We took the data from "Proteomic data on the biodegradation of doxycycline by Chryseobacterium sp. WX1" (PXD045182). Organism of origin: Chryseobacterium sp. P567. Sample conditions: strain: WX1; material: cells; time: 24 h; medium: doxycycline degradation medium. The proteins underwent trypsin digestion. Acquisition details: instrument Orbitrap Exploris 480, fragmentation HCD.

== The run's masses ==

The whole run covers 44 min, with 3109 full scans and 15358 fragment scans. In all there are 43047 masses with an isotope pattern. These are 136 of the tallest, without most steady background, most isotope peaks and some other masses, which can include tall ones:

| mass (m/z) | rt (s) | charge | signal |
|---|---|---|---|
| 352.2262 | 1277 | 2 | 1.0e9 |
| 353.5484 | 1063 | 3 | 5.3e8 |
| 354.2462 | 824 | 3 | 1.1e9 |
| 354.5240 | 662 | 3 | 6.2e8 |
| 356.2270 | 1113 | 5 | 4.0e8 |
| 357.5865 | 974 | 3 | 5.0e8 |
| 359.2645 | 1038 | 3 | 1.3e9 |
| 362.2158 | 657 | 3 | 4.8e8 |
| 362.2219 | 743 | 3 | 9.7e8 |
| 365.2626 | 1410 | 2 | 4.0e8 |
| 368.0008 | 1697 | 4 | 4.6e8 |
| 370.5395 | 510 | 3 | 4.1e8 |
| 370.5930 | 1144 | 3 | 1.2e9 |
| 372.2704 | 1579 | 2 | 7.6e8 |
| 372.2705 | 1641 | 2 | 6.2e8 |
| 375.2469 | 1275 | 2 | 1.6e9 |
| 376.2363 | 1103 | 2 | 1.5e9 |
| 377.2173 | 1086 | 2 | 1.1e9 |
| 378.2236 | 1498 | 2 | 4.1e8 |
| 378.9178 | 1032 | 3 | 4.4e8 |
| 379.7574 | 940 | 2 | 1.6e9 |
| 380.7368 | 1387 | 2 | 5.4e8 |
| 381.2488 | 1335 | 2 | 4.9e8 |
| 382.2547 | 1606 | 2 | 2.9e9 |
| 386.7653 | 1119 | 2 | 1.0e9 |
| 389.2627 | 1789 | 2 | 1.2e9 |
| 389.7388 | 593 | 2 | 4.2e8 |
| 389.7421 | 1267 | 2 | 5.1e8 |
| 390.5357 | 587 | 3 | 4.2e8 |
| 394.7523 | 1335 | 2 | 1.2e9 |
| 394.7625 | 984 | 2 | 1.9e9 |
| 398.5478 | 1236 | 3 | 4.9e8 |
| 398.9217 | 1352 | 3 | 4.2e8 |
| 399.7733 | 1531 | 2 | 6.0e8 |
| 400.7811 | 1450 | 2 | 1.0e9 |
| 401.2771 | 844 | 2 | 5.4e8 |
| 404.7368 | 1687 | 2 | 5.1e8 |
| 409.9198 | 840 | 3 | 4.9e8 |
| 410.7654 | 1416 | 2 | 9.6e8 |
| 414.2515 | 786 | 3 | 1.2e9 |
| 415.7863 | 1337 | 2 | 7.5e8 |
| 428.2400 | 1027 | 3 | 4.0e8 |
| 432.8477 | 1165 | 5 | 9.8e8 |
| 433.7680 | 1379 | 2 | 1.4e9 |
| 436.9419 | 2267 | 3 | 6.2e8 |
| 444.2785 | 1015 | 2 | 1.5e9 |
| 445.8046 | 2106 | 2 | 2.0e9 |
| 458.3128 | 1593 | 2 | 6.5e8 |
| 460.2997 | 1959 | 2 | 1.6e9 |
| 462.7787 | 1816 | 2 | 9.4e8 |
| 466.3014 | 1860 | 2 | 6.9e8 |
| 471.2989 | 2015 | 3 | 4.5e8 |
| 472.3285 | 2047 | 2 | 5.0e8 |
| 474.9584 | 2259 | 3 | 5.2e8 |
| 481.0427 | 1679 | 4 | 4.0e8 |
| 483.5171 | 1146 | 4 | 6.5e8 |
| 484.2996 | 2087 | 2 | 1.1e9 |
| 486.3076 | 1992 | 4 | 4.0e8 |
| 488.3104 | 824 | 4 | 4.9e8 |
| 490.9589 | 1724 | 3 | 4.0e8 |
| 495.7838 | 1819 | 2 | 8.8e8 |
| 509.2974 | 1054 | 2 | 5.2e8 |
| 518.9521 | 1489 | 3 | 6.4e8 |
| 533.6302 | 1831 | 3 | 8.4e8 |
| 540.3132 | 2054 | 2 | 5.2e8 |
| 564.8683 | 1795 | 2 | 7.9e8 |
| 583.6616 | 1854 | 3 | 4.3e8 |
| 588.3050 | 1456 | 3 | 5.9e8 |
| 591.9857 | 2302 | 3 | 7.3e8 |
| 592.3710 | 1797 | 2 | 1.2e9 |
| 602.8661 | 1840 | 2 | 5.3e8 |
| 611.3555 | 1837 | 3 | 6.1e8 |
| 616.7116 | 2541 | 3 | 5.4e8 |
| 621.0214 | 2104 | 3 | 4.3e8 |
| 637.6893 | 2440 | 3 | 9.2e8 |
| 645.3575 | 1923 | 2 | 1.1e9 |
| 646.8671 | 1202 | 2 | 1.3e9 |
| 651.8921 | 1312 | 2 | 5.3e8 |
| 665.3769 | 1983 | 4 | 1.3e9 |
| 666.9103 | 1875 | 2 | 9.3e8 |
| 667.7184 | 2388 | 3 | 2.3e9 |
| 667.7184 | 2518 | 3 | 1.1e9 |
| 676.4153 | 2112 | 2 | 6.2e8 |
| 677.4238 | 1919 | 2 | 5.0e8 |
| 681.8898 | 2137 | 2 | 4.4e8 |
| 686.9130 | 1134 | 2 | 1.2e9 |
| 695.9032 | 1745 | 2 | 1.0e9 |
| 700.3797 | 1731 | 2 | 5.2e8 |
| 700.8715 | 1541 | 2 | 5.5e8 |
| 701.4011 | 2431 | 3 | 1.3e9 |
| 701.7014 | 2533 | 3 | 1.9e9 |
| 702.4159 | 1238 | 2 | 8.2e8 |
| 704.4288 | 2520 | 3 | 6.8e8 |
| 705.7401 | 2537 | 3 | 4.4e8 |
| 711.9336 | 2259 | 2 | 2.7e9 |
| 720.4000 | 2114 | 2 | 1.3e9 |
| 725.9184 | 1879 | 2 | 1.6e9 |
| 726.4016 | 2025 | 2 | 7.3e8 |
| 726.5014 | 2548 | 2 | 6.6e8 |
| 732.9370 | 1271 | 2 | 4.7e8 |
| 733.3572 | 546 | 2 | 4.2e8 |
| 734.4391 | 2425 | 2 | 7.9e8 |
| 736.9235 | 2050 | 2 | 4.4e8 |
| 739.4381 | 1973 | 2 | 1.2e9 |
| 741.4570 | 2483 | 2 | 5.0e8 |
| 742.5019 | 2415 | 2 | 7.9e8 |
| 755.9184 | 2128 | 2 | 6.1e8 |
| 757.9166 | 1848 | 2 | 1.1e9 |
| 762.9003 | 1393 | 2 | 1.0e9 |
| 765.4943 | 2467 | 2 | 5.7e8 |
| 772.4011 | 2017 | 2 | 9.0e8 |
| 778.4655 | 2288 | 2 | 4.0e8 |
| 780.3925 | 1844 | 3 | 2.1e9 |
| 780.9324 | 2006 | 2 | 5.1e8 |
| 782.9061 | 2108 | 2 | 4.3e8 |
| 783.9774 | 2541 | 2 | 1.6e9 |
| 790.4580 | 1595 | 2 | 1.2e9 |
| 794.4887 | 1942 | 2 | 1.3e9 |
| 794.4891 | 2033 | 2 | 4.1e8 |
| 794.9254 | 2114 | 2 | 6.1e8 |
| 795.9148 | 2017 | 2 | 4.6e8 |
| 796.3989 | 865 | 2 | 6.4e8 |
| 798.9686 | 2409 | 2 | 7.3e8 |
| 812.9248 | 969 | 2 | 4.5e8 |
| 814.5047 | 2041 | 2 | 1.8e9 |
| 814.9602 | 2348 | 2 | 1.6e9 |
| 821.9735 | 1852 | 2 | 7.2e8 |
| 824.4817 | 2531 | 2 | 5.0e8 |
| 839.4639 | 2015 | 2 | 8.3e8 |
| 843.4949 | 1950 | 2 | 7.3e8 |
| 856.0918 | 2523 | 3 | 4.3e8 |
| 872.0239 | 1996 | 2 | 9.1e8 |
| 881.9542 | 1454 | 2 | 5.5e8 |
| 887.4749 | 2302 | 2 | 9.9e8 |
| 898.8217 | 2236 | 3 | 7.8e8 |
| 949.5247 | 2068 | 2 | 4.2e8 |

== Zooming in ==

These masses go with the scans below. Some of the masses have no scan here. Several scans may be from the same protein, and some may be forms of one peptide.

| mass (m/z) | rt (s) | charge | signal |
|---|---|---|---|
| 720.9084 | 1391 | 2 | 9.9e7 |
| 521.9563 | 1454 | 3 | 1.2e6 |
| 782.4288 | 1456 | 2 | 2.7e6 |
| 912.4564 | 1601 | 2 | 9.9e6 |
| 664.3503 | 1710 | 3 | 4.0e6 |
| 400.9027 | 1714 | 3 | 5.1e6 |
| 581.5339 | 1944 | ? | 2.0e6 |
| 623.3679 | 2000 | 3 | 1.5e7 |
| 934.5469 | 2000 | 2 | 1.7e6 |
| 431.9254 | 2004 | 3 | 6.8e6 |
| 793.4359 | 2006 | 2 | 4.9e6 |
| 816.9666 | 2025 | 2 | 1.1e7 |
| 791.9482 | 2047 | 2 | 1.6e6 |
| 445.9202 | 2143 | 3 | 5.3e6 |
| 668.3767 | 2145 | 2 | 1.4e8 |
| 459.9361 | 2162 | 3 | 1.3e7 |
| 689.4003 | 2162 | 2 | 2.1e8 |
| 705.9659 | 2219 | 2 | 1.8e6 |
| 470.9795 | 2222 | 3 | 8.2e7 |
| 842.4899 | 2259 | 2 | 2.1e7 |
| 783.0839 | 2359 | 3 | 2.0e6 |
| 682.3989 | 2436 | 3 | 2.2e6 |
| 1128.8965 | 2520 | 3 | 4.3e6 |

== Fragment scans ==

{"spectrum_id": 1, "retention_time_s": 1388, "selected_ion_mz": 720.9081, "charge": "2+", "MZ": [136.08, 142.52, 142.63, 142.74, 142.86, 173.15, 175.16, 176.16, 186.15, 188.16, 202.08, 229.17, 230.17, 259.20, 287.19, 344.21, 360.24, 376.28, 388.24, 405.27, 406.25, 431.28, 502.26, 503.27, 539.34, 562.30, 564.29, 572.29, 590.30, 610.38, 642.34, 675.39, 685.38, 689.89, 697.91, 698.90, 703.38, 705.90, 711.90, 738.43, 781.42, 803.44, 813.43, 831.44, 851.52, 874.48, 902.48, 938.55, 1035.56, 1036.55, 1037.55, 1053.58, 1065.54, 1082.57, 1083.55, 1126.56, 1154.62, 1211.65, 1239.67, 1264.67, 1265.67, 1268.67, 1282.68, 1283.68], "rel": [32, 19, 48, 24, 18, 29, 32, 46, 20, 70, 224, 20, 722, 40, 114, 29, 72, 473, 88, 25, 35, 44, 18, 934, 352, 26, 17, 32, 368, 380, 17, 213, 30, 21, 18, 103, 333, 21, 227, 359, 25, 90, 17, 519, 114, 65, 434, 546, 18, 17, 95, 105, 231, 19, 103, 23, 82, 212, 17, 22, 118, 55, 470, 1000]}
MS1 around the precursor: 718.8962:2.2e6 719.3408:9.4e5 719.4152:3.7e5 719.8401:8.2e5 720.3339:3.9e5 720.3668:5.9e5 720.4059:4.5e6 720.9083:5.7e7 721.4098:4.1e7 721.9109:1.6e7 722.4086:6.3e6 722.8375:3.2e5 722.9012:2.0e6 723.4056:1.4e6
Identified fragments:
y1 376.28
y2 539.34
y3 610.38
y4 738.43
y5 851.52
y6 938.55
y7 1053.58
y8 1154.62
b1 287.19
b2 388.24
b3 503.27
b4 590.30
b5 703.38
b6 831.44
b7 902.48
b8 1065.54
y7-H2O 1035.56
y7-NH3 1036.55
b4-H2O 572.29
b5-H2O 685.38
b6-H2O 813.43
a1 259.20
a2 360.24
a4 562.30
a5 675.39
a6 803.44
a7 874.48
a8 1037.55
p-H2O++ 711.90
Y immonium 136.08
cleaved tag 230.17
Match: [TMT6plex]-GTDSIQAYK[TMT6plex] [firm, 99%]
Protein: Type VI secretion system baseplate subunit TssF (EU348_02690, A0A411DIB3, Chryseobacterium indologenes)

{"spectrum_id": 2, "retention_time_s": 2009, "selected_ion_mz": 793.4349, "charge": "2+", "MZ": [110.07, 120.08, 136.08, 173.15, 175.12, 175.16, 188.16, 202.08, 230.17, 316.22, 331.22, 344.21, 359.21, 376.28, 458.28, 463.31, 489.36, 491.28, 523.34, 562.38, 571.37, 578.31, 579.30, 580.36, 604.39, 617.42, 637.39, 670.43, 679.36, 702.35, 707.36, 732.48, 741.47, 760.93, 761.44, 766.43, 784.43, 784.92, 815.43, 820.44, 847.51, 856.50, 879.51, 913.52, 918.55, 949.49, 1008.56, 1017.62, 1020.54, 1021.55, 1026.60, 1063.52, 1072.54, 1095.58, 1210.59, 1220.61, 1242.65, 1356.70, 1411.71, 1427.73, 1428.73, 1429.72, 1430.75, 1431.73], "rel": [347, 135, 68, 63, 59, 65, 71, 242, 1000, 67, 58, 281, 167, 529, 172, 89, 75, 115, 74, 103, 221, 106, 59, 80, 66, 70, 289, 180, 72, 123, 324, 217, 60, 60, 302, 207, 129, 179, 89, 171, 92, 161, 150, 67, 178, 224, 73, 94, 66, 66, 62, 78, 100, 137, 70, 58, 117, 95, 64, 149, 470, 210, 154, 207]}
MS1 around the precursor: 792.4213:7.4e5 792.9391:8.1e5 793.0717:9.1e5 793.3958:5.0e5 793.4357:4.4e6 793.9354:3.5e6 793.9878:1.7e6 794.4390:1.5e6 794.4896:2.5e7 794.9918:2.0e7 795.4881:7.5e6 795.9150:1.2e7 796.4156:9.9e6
Identified fragments:
y1 376.28
y2 523.34
y3 580.36
y4 637.39
y5 766.43
y6 879.51
y7 1008.56
y8 1095.58
y9 1242.65
b1 344.21
b2 491.28
b3 578.31
b4 707.36
b5 820.44
b6 949.49
b8 1063.52
b9 1210.59
a1 316.22
a4 679.36
p-H2O++ 784.43
p-NH3++ 784.92
F immonium 120.08
cleaved tag 230.17
Match: [TMT6plex]-NFSEIEGGFK[TMT6plex] [firm, 99%]
Protein: MBL fold metallo-hydrolase (EU348_08725, A0A411DLL6, Chryseobacterium indologenes)

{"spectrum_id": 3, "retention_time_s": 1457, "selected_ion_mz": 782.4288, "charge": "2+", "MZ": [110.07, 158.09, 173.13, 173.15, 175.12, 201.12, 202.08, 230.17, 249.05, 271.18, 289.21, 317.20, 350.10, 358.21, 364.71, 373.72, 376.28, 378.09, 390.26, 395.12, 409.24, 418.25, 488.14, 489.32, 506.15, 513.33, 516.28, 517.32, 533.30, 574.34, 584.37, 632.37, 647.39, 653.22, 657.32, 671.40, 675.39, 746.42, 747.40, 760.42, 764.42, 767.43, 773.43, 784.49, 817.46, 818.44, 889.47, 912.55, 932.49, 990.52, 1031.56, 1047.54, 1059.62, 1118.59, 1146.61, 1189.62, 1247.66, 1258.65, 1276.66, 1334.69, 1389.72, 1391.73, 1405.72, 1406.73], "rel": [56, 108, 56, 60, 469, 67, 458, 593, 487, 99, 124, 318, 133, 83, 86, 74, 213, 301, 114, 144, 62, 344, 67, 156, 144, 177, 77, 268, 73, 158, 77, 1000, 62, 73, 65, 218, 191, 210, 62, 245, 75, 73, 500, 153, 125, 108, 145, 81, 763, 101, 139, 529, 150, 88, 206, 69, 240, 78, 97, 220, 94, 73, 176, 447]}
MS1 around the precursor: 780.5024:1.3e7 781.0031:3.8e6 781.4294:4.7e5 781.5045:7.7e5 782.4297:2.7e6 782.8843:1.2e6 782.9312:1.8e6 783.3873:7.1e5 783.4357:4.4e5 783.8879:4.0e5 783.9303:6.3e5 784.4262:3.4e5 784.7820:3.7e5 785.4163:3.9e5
Identified fragments:
y1 175.12
y5 533.30
y6 632.37
y7 747.40
y8 818.44
y9 889.47
y10 990.52
y11 1047.54
y12 1146.61
y13 1247.66
b1 317.20
b2 418.25
b3 517.32
b4 574.34
b5 675.39
b6 746.42
b7 817.46
b8 932.49
b9 1031.56
b10 1118.59
b11 1189.62
b12 1276.66
y1-NH3 158.09
y2-NH3 271.18
y3-NH3 358.21
y5-NH3 516.28
b12-H2O 1258.65
a1 289.21
a2 390.26
a3 489.32
a5 647.39
p-H2O++ 773.43
int. TV-CO 173.13
int. TV 201.12
cleaved tag 230.17
Match: [TMT6plex]-STVGTAADVSASLR [firm, 99%]
Protein: UvrABC system protein A (EU348_20495, A0A411DSR1, Chryseobacterium indologenes)

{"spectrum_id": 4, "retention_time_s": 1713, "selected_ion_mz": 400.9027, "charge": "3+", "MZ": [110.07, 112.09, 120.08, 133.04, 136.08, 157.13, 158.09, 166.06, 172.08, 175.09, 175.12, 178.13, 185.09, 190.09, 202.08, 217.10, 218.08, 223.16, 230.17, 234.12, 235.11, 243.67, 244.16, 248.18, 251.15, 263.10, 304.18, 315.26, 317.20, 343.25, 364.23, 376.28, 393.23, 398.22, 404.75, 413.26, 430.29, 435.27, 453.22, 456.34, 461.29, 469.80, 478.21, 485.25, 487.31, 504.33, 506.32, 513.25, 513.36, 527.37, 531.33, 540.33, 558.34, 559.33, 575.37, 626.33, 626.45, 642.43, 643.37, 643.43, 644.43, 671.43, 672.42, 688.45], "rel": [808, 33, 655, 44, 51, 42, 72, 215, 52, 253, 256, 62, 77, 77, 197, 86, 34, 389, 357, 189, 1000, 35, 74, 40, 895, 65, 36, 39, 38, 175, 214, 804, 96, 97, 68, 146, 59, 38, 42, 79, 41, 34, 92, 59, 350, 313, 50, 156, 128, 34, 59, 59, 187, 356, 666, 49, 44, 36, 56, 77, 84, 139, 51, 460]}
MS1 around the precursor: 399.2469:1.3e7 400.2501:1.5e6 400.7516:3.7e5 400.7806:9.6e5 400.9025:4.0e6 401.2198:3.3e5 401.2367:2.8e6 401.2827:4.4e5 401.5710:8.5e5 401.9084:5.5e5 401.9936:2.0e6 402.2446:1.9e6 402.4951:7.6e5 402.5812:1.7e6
Identified fragments:
y1 376.28
y2 504.33
y3 575.37
y4 688.45
y5++ 413.26
y6++ 469.80
b2 263.10
b4 513.25
b5 626.33
y2-NH3 487.31
y2-NH3++ 244.16
y3-NH3 558.34
y4-NH3 671.43
y5-NH3++ 404.75
y6-NH3++ 461.29
a2 235.11
a4 485.25
int. LH-CO 223.16
int. LH 251.15
int. LHI 364.23
int. FLH 398.22
int. LHIA 435.27
H immonium 110.07
F immonium 120.08
cleaved tag 230.17
Match: DFLHIAQK[TMT6plex] [firm, 99%]
Protein: M1 family peptidase (EG352_15875, A0AAD0YXY1, Chryseobacterium indologenes)

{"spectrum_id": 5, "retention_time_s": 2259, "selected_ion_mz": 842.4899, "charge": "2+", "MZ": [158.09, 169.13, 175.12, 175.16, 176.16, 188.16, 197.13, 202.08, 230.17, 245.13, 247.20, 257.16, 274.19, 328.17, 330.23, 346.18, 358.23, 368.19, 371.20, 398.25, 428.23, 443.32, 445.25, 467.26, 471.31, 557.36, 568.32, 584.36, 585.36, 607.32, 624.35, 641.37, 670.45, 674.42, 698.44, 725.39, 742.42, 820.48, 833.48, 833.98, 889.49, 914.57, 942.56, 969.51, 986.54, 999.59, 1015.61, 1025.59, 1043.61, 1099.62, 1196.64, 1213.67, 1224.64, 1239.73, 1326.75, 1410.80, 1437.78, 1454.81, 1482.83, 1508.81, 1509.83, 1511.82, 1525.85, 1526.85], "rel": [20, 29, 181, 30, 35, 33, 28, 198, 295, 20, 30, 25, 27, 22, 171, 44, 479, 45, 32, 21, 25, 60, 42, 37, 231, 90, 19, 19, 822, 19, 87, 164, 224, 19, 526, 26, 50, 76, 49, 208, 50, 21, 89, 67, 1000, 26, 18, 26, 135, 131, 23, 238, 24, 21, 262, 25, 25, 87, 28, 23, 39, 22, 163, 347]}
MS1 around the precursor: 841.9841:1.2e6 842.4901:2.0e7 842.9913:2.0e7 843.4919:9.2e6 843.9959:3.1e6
Identified fragments:
y1 175.12
y2 274.19
y4 445.25
y6 641.37
y7 742.42
y8 889.49
y9 986.54
y10 1099.62
y11 1213.67
y12 1326.75
b1 358.23
b2 471.31
b3 585.36
b4 698.44
b6 942.56
b7 1043.61
b9 1239.73
b11 1410.80
y1-NH3 158.09
y2-NH3 257.16
y3-NH3 371.20
y4-NH3 428.23
y6-NH3 624.35
y7-NH3 725.39
y9-NH3 969.51
y11-NH3 1196.64
b3-NH3 568.32
b7-H2O 1025.59
a1 330.23
a2 443.32
a3 557.36
a4 670.45
a6 914.57
a7 1015.61
p-H2O++ 833.48
p-NH3++ 833.98
int. PV-CO 169.13
int. PV 197.13
int. PF 245.13
int. PFT-H2O 328.17
int. PFT 346.18
int. PVGN 368.19
int. PVGNV 467.26
cleaved tag 230.17
Match: [TMT6plex]-QLNIPFTPVGNVR [firm, 99%]
Protein: Type VI secretion system baseplate subunit TssF (EU348_02690, A0A411DIB3, Chryseobacterium indologenes)

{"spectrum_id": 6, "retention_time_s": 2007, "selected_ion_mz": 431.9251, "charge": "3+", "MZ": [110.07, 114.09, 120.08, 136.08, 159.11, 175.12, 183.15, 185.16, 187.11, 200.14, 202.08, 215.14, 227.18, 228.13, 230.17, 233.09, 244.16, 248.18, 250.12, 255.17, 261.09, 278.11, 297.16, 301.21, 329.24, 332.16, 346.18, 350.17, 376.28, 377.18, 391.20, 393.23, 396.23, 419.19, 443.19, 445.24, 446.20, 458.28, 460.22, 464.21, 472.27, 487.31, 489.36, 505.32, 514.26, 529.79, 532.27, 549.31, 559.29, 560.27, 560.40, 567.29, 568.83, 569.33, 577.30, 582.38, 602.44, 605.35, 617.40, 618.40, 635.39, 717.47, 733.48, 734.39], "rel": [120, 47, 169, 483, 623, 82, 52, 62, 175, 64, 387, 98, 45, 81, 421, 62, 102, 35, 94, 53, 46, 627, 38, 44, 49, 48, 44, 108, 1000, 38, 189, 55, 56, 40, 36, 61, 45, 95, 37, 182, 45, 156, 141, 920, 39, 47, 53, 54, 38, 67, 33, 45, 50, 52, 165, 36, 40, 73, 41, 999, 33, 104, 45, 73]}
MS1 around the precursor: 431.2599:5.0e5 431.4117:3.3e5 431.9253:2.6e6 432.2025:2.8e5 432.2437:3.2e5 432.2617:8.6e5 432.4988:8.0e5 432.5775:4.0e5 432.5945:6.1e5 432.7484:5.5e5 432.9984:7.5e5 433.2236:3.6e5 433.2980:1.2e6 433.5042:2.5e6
Identified fragments:
y1 376.28
y2 505.32
y3 618.40
y4 717.47
b2 187.11
b3 350.17
b4 464.21
b5 577.30
y2-H2O 487.31
y2-H2O++ 244.16
b3-H2O 332.16
b4-H2O 446.20
b5-H2O 559.29
b5-NH3 560.27
a2 159.11
a5 549.31
int. NL-CO 200.14
int. NL 228.13
int. YN-CO 250.12
int. YN 278.11
int. VYN 377.18
int. YNL 391.20
Y immonium 136.08
cleaved tag 230.17
Match: SVYNLVLEK[TMT6plex] [firm, 99%]
Protein: Aspartate ammonia-lyase (aspA, A0A411DQZ0, Chryseobacterium indologenes)

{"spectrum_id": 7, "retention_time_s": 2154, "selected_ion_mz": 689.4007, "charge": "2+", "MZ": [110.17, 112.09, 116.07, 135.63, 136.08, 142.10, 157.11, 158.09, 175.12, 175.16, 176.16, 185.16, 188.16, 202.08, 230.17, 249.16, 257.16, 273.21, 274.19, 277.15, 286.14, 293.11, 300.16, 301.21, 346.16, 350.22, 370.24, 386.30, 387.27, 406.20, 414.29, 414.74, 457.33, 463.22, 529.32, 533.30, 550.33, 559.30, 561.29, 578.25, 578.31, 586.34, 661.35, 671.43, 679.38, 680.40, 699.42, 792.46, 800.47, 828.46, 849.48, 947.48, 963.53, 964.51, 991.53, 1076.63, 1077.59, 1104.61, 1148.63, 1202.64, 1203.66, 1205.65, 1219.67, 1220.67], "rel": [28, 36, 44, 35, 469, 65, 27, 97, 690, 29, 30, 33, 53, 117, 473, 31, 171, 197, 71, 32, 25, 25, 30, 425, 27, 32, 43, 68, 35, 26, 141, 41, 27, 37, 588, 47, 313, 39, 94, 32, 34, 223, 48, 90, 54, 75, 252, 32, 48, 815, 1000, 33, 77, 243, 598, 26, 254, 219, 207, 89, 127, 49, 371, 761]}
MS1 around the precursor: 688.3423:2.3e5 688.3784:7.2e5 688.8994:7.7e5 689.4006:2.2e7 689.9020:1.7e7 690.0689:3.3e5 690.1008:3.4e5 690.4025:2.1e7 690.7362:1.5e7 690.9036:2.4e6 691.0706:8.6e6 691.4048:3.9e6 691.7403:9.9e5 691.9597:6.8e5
Identified fragments:
y1 175.12
y2 274.19
y3 387.27
y4 550.33
y5 679.38
y6 792.46
y7 849.48
y8 964.51
y9 1077.59
b1 301.21
b2 414.29
b3 529.32
b4 586.34
b5 699.42
b6 828.46
b7 991.53
b8 1104.61
y1-H2O 157.11
y1-NH3 158.09
y2-NH3 257.16
y3-NH3 370.24
y8-NH3 947.48
a1 273.21
a2 386.30
a5 671.43
a6 800.47
a7 963.53
a8 1076.63
p-H2O++ 680.40
int. YI-CO 249.16
int. YI 277.15
int. IDG 286.14
int. EY 293.11
int. GIE 300.16
int. IEY 406.20
int. GIEY 463.22
R-NH3 immonium 112.09
Y immonium 136.08
cleaved tag 230.17
Match: [TMT6plex]-AIDGIEYIVR [firm, 99%]
Protein: Type VI secretion system baseplate subunit TssF (EU348_02690, A0A411DIB3, Chryseobacterium indologenes)

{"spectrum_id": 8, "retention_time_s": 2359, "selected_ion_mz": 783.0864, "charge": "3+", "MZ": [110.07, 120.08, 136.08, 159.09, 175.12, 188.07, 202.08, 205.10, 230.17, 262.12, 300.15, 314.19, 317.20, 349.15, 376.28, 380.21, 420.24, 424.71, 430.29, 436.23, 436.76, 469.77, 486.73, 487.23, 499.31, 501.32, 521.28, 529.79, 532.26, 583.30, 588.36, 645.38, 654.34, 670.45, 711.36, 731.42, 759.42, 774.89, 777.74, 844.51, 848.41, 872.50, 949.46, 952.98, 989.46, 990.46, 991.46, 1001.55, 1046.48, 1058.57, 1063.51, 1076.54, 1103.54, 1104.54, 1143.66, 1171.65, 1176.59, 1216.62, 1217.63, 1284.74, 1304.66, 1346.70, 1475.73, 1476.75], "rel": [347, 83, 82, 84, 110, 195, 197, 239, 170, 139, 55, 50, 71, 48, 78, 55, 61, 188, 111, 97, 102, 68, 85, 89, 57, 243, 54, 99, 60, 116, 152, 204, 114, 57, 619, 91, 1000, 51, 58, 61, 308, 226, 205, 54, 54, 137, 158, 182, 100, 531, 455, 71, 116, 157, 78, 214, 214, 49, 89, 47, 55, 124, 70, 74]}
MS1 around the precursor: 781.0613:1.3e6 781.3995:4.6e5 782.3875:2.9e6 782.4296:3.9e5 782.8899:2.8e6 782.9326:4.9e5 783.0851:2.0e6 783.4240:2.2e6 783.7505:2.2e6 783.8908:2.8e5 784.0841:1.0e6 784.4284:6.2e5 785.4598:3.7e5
Identified fragments:
y1 175.12
y4 436.23
y5 583.30
y6 654.34
y7 711.36
y8 848.41
y8++ 424.71
y9 949.46
y10 1063.51
y10++ 532.26
y11 1176.59
y13 1346.70
y14 1475.73
b1 317.20
b2 430.29
b3 501.32
b4 588.36
b5 645.38
b6 759.42
b7 872.50
b8 1001.55
b9 1058.57
b10 1171.65
b11 1284.74
y10-NH3 1046.48
a6 731.42
a7 844.51
a10 1143.66
int. FG 205.10
int. GFG 262.12
int. IEG 300.15
H immonium 110.07
F immonium 120.08
cleaved tag 230.17
y14 isotope 1476.75
Match: [TMT6plex]-SLASGNIEGLINTHGAFGFGR [firm, 99%]
Protein: cytochrome-c oxidase (ccoN, A0A411DP13, Chryseobacterium indologenes)

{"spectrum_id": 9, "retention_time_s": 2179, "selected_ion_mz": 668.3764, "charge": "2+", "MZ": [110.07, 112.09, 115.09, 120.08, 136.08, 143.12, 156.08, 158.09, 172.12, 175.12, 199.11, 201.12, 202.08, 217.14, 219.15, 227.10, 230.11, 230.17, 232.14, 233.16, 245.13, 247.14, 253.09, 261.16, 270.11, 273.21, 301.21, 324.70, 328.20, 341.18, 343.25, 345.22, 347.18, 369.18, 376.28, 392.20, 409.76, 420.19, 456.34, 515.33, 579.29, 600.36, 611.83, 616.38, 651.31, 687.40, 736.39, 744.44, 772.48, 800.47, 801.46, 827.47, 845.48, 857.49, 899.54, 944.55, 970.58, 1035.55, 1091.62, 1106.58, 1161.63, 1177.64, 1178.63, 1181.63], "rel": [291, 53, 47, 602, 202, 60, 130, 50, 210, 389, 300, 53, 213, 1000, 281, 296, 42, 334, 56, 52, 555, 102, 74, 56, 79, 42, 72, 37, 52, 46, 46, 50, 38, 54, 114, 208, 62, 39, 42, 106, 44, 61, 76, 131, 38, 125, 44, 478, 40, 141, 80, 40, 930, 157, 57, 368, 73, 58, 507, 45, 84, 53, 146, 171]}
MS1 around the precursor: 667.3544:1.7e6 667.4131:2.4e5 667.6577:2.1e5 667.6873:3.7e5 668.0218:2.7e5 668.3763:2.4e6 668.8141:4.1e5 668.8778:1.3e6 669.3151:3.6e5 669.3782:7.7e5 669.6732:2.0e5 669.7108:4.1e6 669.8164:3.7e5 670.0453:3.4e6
Identified fragments:
y1 175.12
y2 232.14
y3 345.22
y5 515.33
y6 616.38
y8 744.44
y9 845.48
y10 944.55
y11 1091.62
b2 245.13
b3 392.20
b12 1161.63
y1-NH3 158.09
y3-NH3 328.20
y9-H2O 827.47
a2 217.14
int. VT 201.12
int. FV-CO 219.15
int. TGA 230.11
int. IF-CO 233.16
int. FV 247.14
int. IF 261.16
R-NH3 immonium 112.09
F immonium 120.08
Match: MIFVTGATGILGR [firm, 99%]
Protein: NAD-dependent epimerase/dehydratase family protein (EU348_03700, A0A411DIW4, Chryseobacterium indologenes)

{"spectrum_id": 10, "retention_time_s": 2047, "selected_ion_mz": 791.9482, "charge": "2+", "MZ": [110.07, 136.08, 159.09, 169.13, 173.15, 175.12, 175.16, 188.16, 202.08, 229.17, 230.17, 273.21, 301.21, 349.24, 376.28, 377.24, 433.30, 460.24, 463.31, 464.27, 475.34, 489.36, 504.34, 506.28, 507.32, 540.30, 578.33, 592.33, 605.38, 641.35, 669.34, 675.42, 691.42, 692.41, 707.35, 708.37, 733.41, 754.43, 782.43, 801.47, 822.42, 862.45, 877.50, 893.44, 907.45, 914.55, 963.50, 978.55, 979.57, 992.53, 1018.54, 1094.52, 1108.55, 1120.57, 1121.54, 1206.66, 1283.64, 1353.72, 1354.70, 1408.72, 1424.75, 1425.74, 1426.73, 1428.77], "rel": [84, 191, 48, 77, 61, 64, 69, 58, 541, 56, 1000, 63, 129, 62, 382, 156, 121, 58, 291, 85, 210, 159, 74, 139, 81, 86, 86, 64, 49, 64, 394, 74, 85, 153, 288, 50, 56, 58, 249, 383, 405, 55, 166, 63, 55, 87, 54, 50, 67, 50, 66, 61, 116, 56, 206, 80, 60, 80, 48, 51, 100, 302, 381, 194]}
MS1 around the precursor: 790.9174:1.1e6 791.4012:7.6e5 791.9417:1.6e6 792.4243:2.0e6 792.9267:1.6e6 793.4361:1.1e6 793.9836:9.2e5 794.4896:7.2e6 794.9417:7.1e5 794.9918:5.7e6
Identified fragments:
y1 376.28
y2 507.32
y6 978.55
y8 1206.66
b1 377.24
b2 506.28
b4 733.41
b5 862.45
b6 963.50
a1 349.24
cleaved tag 230.17
Match: [TMT6plex]-FEVQETIMK[TMT6plex] [good, 90%]
Protein: M1 family peptidase (EG352_15875, A0AAD0YXY1, Chryseobacterium indologenes)

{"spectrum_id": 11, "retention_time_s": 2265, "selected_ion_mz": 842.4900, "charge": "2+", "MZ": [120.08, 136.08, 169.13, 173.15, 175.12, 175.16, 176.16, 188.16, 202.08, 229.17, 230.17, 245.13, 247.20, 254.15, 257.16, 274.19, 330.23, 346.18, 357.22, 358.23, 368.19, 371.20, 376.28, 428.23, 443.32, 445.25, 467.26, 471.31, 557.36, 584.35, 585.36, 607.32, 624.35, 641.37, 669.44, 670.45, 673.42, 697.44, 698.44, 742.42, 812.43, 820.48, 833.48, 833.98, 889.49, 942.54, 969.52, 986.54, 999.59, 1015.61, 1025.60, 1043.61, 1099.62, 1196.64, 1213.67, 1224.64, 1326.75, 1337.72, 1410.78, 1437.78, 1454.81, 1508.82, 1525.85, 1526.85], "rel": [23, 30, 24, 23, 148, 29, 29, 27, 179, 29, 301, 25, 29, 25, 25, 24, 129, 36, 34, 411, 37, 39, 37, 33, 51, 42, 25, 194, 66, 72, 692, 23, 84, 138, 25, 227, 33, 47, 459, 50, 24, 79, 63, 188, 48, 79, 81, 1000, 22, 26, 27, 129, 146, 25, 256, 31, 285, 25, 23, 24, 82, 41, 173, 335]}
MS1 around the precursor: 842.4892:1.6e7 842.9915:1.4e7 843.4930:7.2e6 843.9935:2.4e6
The same precursor as scan 5 and at about the same time. Shared peaks include that scan's y4, y6, y7, y8, y9, y10, y11 and y12.
Identified fragments:
y1 175.12
y2 274.19
y4 445.25
y6 641.37
y7 742.42
y8 889.49
y9 986.54
y10 1099.62
y11 1213.67
y12 1326.75
b1 358.23
b2 471.31
b3 585.36
b4 698.44
b7 1043.61
b11 1410.78
y2-NH3 257.16
y3-NH3 371.20
y4-NH3 428.23
y6-NH3 624.35
y9-NH3 969.52
y11-NH3 1196.64
b7-H2O 1025.60
a1 330.23
a2 443.32
a3 557.36
a4 670.45
a7 1015.61
p-H2O++ 833.48
p-NH3++ 833.98
int. PF 245.13
int. PVG 254.15
int. PFT 346.18
int. PVGN 368.19
int. PVGNV 467.26
F immonium 120.08
cleaved tag 230.17
Match: [TMT6plex]-QLNIPFTPVGNVR [firm, 99%]
Protein: Type VI secretion system baseplate subunit TssF (EU348_02690, A0A411DIB3, Chryseobacterium indologenes)

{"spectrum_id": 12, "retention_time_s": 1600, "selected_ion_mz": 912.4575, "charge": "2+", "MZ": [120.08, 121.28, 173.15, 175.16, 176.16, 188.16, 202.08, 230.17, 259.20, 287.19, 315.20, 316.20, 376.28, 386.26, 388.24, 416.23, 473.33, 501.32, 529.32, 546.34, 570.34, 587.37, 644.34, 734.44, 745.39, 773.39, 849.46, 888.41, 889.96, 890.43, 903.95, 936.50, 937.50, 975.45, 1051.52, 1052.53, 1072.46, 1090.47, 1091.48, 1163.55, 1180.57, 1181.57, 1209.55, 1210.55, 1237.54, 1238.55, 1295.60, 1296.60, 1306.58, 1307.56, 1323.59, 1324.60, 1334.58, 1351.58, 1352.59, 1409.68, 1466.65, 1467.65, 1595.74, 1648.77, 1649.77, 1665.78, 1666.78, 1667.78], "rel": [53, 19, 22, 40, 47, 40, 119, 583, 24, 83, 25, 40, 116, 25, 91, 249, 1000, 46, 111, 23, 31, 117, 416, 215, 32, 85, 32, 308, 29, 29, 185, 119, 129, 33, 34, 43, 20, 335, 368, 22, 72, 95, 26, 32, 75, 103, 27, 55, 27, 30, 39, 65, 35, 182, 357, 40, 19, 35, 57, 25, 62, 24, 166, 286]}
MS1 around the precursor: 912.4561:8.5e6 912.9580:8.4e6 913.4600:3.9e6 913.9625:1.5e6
Identified fragments:
y1 376.28
y2 473.33
y3 587.37
y4 734.44
y5 849.46
y6 936.50
y7 1051.52
y8 1180.57
y9 1295.60
b1 287.19
b2 416.23
b3 529.32
b4 644.34
b5 773.39
b6 888.41
b7 975.45
b8 1090.47
b9 1237.54
b10 1351.58
y3-NH3 570.34
b8-H2O 1072.46
a1 259.20
a2 388.24
a3 501.32
a5 745.39
a9 1209.55
a10 1323.59
p-NH3++ 903.95
F immonium 120.08
cleaved tag 230.17
y6 isotope 937.50
y7 isotope 1052.53
b8 isotope 1091.48
y8 isotope 1181.57
a9 isotope 1210.55
b9 isotope 1238.55
Match: [TMT6plex]-GELDEDSDFNPK[TMT6plex] [firm, 99%]
Protein: NAD-dependent epimerase/dehydratase family protein (EU348_03700, A0A411DIW4, Chryseobacterium indologenes)

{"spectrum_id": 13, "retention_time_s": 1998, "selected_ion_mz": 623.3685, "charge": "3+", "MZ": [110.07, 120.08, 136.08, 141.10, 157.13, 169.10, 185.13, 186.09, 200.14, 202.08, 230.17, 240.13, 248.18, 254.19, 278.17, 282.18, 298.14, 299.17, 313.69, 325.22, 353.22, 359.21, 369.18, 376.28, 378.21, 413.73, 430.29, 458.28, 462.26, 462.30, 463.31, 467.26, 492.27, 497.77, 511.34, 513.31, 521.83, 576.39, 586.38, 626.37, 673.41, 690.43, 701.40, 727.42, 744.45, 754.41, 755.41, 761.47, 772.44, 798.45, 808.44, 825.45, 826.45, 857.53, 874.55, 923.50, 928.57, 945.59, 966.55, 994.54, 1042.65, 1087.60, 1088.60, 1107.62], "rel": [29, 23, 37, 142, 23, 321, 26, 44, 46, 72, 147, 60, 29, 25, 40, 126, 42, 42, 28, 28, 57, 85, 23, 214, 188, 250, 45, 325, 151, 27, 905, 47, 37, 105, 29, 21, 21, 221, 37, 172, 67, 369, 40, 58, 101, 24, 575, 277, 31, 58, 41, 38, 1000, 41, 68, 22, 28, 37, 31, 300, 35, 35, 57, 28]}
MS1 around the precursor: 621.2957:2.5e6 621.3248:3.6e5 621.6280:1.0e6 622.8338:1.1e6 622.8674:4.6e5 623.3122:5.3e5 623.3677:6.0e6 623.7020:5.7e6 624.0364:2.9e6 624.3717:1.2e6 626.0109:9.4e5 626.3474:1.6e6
Identified fragments:
y1 376.28
y2 463.31
y3 576.39
y4 690.43
y5 761.47
y6 874.55
y7 945.59
y8 1042.65
y8++ 521.83
b1 359.21
b2 458.28
b4 626.37
b5 755.41
b6 826.45
b7 923.50
b8 994.54
b9 1107.62
y4-NH3 673.41
y5-NH3 744.45
y6-NH3 857.53
y7-NH3 928.57
y8-NH3++ 513.31
b6-H2O 808.44
a2 430.29
a5 727.42
a6 798.45
a8 966.55
int. PA-CO 141.10
int. AL-CO 157.13
int. PA 169.10
int. AL 185.13
int. AN 186.09
int. APA 240.13
int. PAL 282.18
int. PAE 298.14
int. LAN 299.17
int. APAL 353.22
int. PAEA 369.18
int. PALAN 467.26
cleaved tag 230.17
Match: [TMT6plex]-EVPAEAPALANISK[TMT6plex] [firm, 99%]
Protein: cytochrome-c oxidase (ccoN, A0A411DP13, Chryseobacterium indologenes)

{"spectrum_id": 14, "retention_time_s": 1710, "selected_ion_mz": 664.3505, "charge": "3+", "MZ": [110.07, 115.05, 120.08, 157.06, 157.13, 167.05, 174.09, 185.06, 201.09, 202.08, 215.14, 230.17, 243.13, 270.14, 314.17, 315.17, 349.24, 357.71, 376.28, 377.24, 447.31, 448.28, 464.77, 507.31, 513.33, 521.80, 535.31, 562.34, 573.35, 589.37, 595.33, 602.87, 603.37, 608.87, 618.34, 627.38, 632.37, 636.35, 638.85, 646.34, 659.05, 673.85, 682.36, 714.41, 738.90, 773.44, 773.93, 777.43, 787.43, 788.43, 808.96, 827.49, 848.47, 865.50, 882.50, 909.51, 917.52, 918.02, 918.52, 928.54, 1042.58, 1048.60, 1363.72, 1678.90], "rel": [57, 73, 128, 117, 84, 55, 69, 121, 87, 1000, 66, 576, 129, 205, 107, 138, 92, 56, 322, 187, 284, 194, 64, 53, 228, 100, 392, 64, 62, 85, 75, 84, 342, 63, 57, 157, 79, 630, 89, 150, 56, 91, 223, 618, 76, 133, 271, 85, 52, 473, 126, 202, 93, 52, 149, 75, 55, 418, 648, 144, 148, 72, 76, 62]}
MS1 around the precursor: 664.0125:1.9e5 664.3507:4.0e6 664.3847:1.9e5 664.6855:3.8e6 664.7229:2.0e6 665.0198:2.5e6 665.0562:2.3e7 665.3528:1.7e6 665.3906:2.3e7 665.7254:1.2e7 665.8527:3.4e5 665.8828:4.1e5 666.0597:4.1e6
Identified fragments:
y1 376.28
y2 513.33
y3 627.38
y4 714.41
y4++ 357.71
y5 827.49
y6 928.54
y6++ 464.77
y7 1042.58
y7++ 521.80
y8++ 595.33
y9++ 638.85
y10 1363.72
y10++ 682.36
y11++ 738.90
b2 202.08
b3 315.17
y10-NH3++ 673.85
b2-NH3 185.06
a2 174.09
int. IEA 314.17
H immonium 110.07
F immonium 120.08
cleaved tag 230.17
Match: SNIEAISSFNTISNHK[TMT6plex] [firm, 99%]
Protein: NAD-dependent epimerase/dehydratase family protein (EU348_03700, A0A411DIW4, Chryseobacterium indologenes)

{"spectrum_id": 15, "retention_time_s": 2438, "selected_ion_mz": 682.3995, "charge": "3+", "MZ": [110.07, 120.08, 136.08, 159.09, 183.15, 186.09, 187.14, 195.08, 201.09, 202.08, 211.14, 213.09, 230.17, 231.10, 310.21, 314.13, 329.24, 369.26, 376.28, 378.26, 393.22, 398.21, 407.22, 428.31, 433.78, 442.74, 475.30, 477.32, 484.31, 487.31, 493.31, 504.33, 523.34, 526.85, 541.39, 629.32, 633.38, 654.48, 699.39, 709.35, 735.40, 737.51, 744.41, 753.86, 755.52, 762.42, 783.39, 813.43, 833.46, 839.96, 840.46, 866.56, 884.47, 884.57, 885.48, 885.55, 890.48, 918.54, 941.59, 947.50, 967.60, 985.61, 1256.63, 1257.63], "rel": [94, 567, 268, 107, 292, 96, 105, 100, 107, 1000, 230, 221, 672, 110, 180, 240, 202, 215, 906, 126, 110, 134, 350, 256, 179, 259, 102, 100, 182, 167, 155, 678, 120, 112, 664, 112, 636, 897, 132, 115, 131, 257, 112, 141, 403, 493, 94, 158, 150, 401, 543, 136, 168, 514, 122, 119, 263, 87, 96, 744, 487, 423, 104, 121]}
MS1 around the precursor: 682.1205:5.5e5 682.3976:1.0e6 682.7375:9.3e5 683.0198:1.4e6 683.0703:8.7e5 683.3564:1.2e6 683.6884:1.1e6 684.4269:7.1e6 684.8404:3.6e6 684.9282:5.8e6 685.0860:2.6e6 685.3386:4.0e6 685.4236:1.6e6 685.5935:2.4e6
Identified fragments:
y1 376.28
y2 504.33
y3 633.38
y4 762.42
y5 833.46
y6 890.48
y7 947.50
b1 329.24
b2 428.31
b3 541.39
b4 654.48
b5 755.52
b6 884.57
b7 985.61
y2-NH3 487.31
y4-H2O 744.41
b5-H2O 737.51
b6-H2O 866.56
b7-H2O 967.60
int. GGA 186.09
int. AE 201.09
int. TE-H2O 213.09
int. TE 231.10
cleaved tag 230.17
Match: [TMT6plex]-VVLLTETLGGAEEQK[TMT6plex] [firm, 99%]
Protein: Type VI secretion system baseplate subunit TssF (EU348_02690, A0A411DIB3, Chryseobacterium indologenes)

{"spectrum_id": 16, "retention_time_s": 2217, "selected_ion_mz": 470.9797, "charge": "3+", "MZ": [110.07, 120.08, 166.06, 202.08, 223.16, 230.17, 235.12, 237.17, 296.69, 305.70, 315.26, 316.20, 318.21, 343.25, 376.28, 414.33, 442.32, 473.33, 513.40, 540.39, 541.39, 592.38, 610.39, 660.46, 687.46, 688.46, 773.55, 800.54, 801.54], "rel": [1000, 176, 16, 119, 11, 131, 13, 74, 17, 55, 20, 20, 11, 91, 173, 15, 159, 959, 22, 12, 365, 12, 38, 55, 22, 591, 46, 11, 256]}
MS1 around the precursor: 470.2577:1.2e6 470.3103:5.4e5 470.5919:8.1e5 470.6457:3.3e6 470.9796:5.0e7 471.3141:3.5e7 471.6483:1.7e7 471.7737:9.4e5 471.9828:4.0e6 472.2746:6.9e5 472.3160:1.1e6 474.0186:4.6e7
Identified fragments:
y1 376.28
y2 473.33
y2++ 237.17
y3 610.39
y3++ 305.70
b1 343.25
b2 442.32
b3 541.39
b4 688.46
b5 801.54
y3-H2O 592.38
a1 315.26
a2 414.33
a3 513.40
a4 660.46
a5 773.55
int. HP 235.12
H immonium 110.07
F immonium 120.08
cleaved tag 230.17
Match: [TMT6plex]-LVVFLHPK[TMT6plex] [firm, 99%]
Protein: Methylmalonyl-CoA epimerase (mce, A0A1Z3W842, Chryseobacterium indologenes)

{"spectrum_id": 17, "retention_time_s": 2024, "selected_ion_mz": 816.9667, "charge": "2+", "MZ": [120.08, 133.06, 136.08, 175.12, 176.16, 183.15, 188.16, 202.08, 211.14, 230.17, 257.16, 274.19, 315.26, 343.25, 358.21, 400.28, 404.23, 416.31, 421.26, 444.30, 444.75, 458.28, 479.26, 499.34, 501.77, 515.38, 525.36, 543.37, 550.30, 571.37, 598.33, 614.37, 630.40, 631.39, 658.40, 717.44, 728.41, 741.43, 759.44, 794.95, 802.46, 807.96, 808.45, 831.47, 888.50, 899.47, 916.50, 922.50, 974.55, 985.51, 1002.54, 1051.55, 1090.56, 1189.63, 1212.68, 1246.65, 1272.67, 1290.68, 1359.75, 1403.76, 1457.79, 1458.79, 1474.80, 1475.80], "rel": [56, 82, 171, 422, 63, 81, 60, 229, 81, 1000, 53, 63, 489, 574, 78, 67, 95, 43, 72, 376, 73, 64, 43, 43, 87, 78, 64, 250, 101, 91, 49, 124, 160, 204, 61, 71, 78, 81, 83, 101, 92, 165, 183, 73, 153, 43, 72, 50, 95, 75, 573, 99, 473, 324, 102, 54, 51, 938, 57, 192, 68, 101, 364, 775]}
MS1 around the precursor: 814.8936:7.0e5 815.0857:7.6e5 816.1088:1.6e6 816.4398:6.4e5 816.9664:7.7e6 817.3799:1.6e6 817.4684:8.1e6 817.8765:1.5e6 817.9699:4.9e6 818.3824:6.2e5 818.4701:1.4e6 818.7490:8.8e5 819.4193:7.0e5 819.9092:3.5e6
Identified fragments:
y1 175.12
y2 274.19
y3 421.26
y5 631.39
y7 802.46
y8 916.50
y10 1090.56
y11 1189.63
y12 1290.68
b1 343.25
b2 444.30
b3 543.37
b4 630.40
b5 717.44
b6 831.47
b7 888.50
b8 1002.54
b10 1212.68
b11 1359.75
y2-NH3 257.16
y3-NH3 404.23
y5-NH3 614.37
y6-NH3 728.41
y8-NH3 899.47
y12-H2O 1272.67
b3-H2O 525.36
b8-NH3 985.51
a1 315.26
a2 416.31
a3 515.38
a8 974.55
p-H2O++ 807.96
p-NH3++ 808.45
int. PL-CO 183.15
int. PL 211.14
int. PLF 358.21
F immonium 120.08
cleaved tag 230.17
Match: [TMT6plex]-ITVSSNGNPLFVR [firm, 99%]
Protein: Type VI secretion system baseplate subunit TssF (EU348_02690, A0A411DIB3, Chryseobacterium indologenes)

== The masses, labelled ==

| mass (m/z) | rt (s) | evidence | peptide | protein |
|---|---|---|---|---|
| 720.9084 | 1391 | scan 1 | [TMT6plex]-GTDSIQAYK[TMT6plex] | Type VI secretion system baseplate subunit TssF (A0A411DIB3) |
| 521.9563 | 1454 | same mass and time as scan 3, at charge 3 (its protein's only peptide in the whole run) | [TMT6plex]-STVGTAADVSASLR | UvrABC system protein A (A0A411DSR1) (rests on one peptide) |
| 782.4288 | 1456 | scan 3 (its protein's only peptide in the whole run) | [TMT6plex]-STVGTAADVSASLR | UvrABC system protein A (A0A411DSR1) (rests on one peptide) |
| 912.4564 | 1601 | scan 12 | [TMT6plex]-GELDEDSDFNPK[TMT6plex] | NAD-dependent epimerase/dehydratase family protein (A0A411DIW4) |
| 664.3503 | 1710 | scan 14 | SNIEAISSFNTISNHK[TMT6plex] | NAD-dependent epimerase/dehydratase family protein (A0A411DIW4) |
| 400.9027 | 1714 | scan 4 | DFLHIAQK[TMT6plex] | M1 family peptidase (A0AAD0YXY1) |
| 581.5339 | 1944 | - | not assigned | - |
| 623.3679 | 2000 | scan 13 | [TMT6plex]-EVPAEAPALANISK[TMT6plex] | ccoN |
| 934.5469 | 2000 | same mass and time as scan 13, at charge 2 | [TMT6plex]-EVPAEAPALANISK[TMT6plex] | ccoN |
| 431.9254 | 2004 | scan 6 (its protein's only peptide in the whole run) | SVYNLVLEK[TMT6plex] | aspA (rests on one peptide) |
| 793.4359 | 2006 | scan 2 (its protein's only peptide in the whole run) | [TMT6plex]-NFSEIEGGFK[TMT6plex] | MBL fold metallo-hydrolase (A0A411DLL6) (rests on one peptide) |
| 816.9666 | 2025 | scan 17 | [TMT6plex]-ITVSSNGNPLFVR | Type VI secretion system baseplate subunit TssF (A0A411DIB3) |
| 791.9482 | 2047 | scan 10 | [TMT6plex]-FEVQETIMK[TMT6plex] | M1 family peptidase (A0AAD0YXY1) |
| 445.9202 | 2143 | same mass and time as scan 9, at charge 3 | MIFVTGATGILGR | NAD-dependent epimerase/dehydratase family protein (A0A411DIW4) |
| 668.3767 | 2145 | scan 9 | MIFVTGATGILGR | NAD-dependent epimerase/dehydratase family protein (A0A411DIW4) |
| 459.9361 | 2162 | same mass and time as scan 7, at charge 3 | [TMT6plex]-AIDGIEYIVR | Type VI secretion system baseplate subunit TssF (A0A411DIB3) |
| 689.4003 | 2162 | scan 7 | [TMT6plex]-AIDGIEYIVR | Type VI secretion system baseplate subunit TssF (A0A411DIB3) |
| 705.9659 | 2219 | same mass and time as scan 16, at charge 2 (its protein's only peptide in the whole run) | [TMT6plex]-LVVFLHPK[TMT6plex] | mce (rests on one peptide) |
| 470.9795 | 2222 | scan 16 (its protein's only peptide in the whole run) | [TMT6plex]-LVVFLHPK[TMT6plex] | mce (rests on one peptide) |
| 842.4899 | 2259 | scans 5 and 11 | [TMT6plex]-QLNIPFTPVGNVR | Type VI secretion system baseplate subunit TssF (A0A411DIB3) |
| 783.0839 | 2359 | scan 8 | [TMT6plex]-SLASGNIEGLINTHGAFGFGR | ccoN |
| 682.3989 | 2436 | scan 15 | [TMT6plex]-VVLLTETLGGAEEQK[TMT6plex] | Type VI secretion system baseplate subunit TssF (A0A411DIB3) |
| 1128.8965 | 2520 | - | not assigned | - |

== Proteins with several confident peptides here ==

- Scans 1, 5, 7, 11, 15 and 17: 5 peptides of Type VI secretion system baseplate subunit TssF (EU348_02690, A0A411DIB3, Chryseobacterium indologenes). These scans cover residues 119-131, 211-223, 502-525 and 607-616 of its 627 residues.
- Scans 4 and 10: 2 peptides of M1 family peptidase (EG352_15875, A0AAD0YXY1, Chryseobacterium indologenes). These scans cover residues 125-133 and 476-483 of its 612 residues.
- Scans 8 and 13: 2 peptides of cytochrome-c oxidase (ccoN, A0A411DP13, Chryseobacterium indologenes). These scans cover residues 57-77 and 491-504 of its 753 residues.
- Scans 9, 12 and 14: 3 peptides of NAD-dependent epimerase/dehydratase family protein (EU348_03700, A0A411DIW4, Chryseobacterium indologenes). These scans cover residues 1-13, 136-147 and 291-306 of its 337 residues.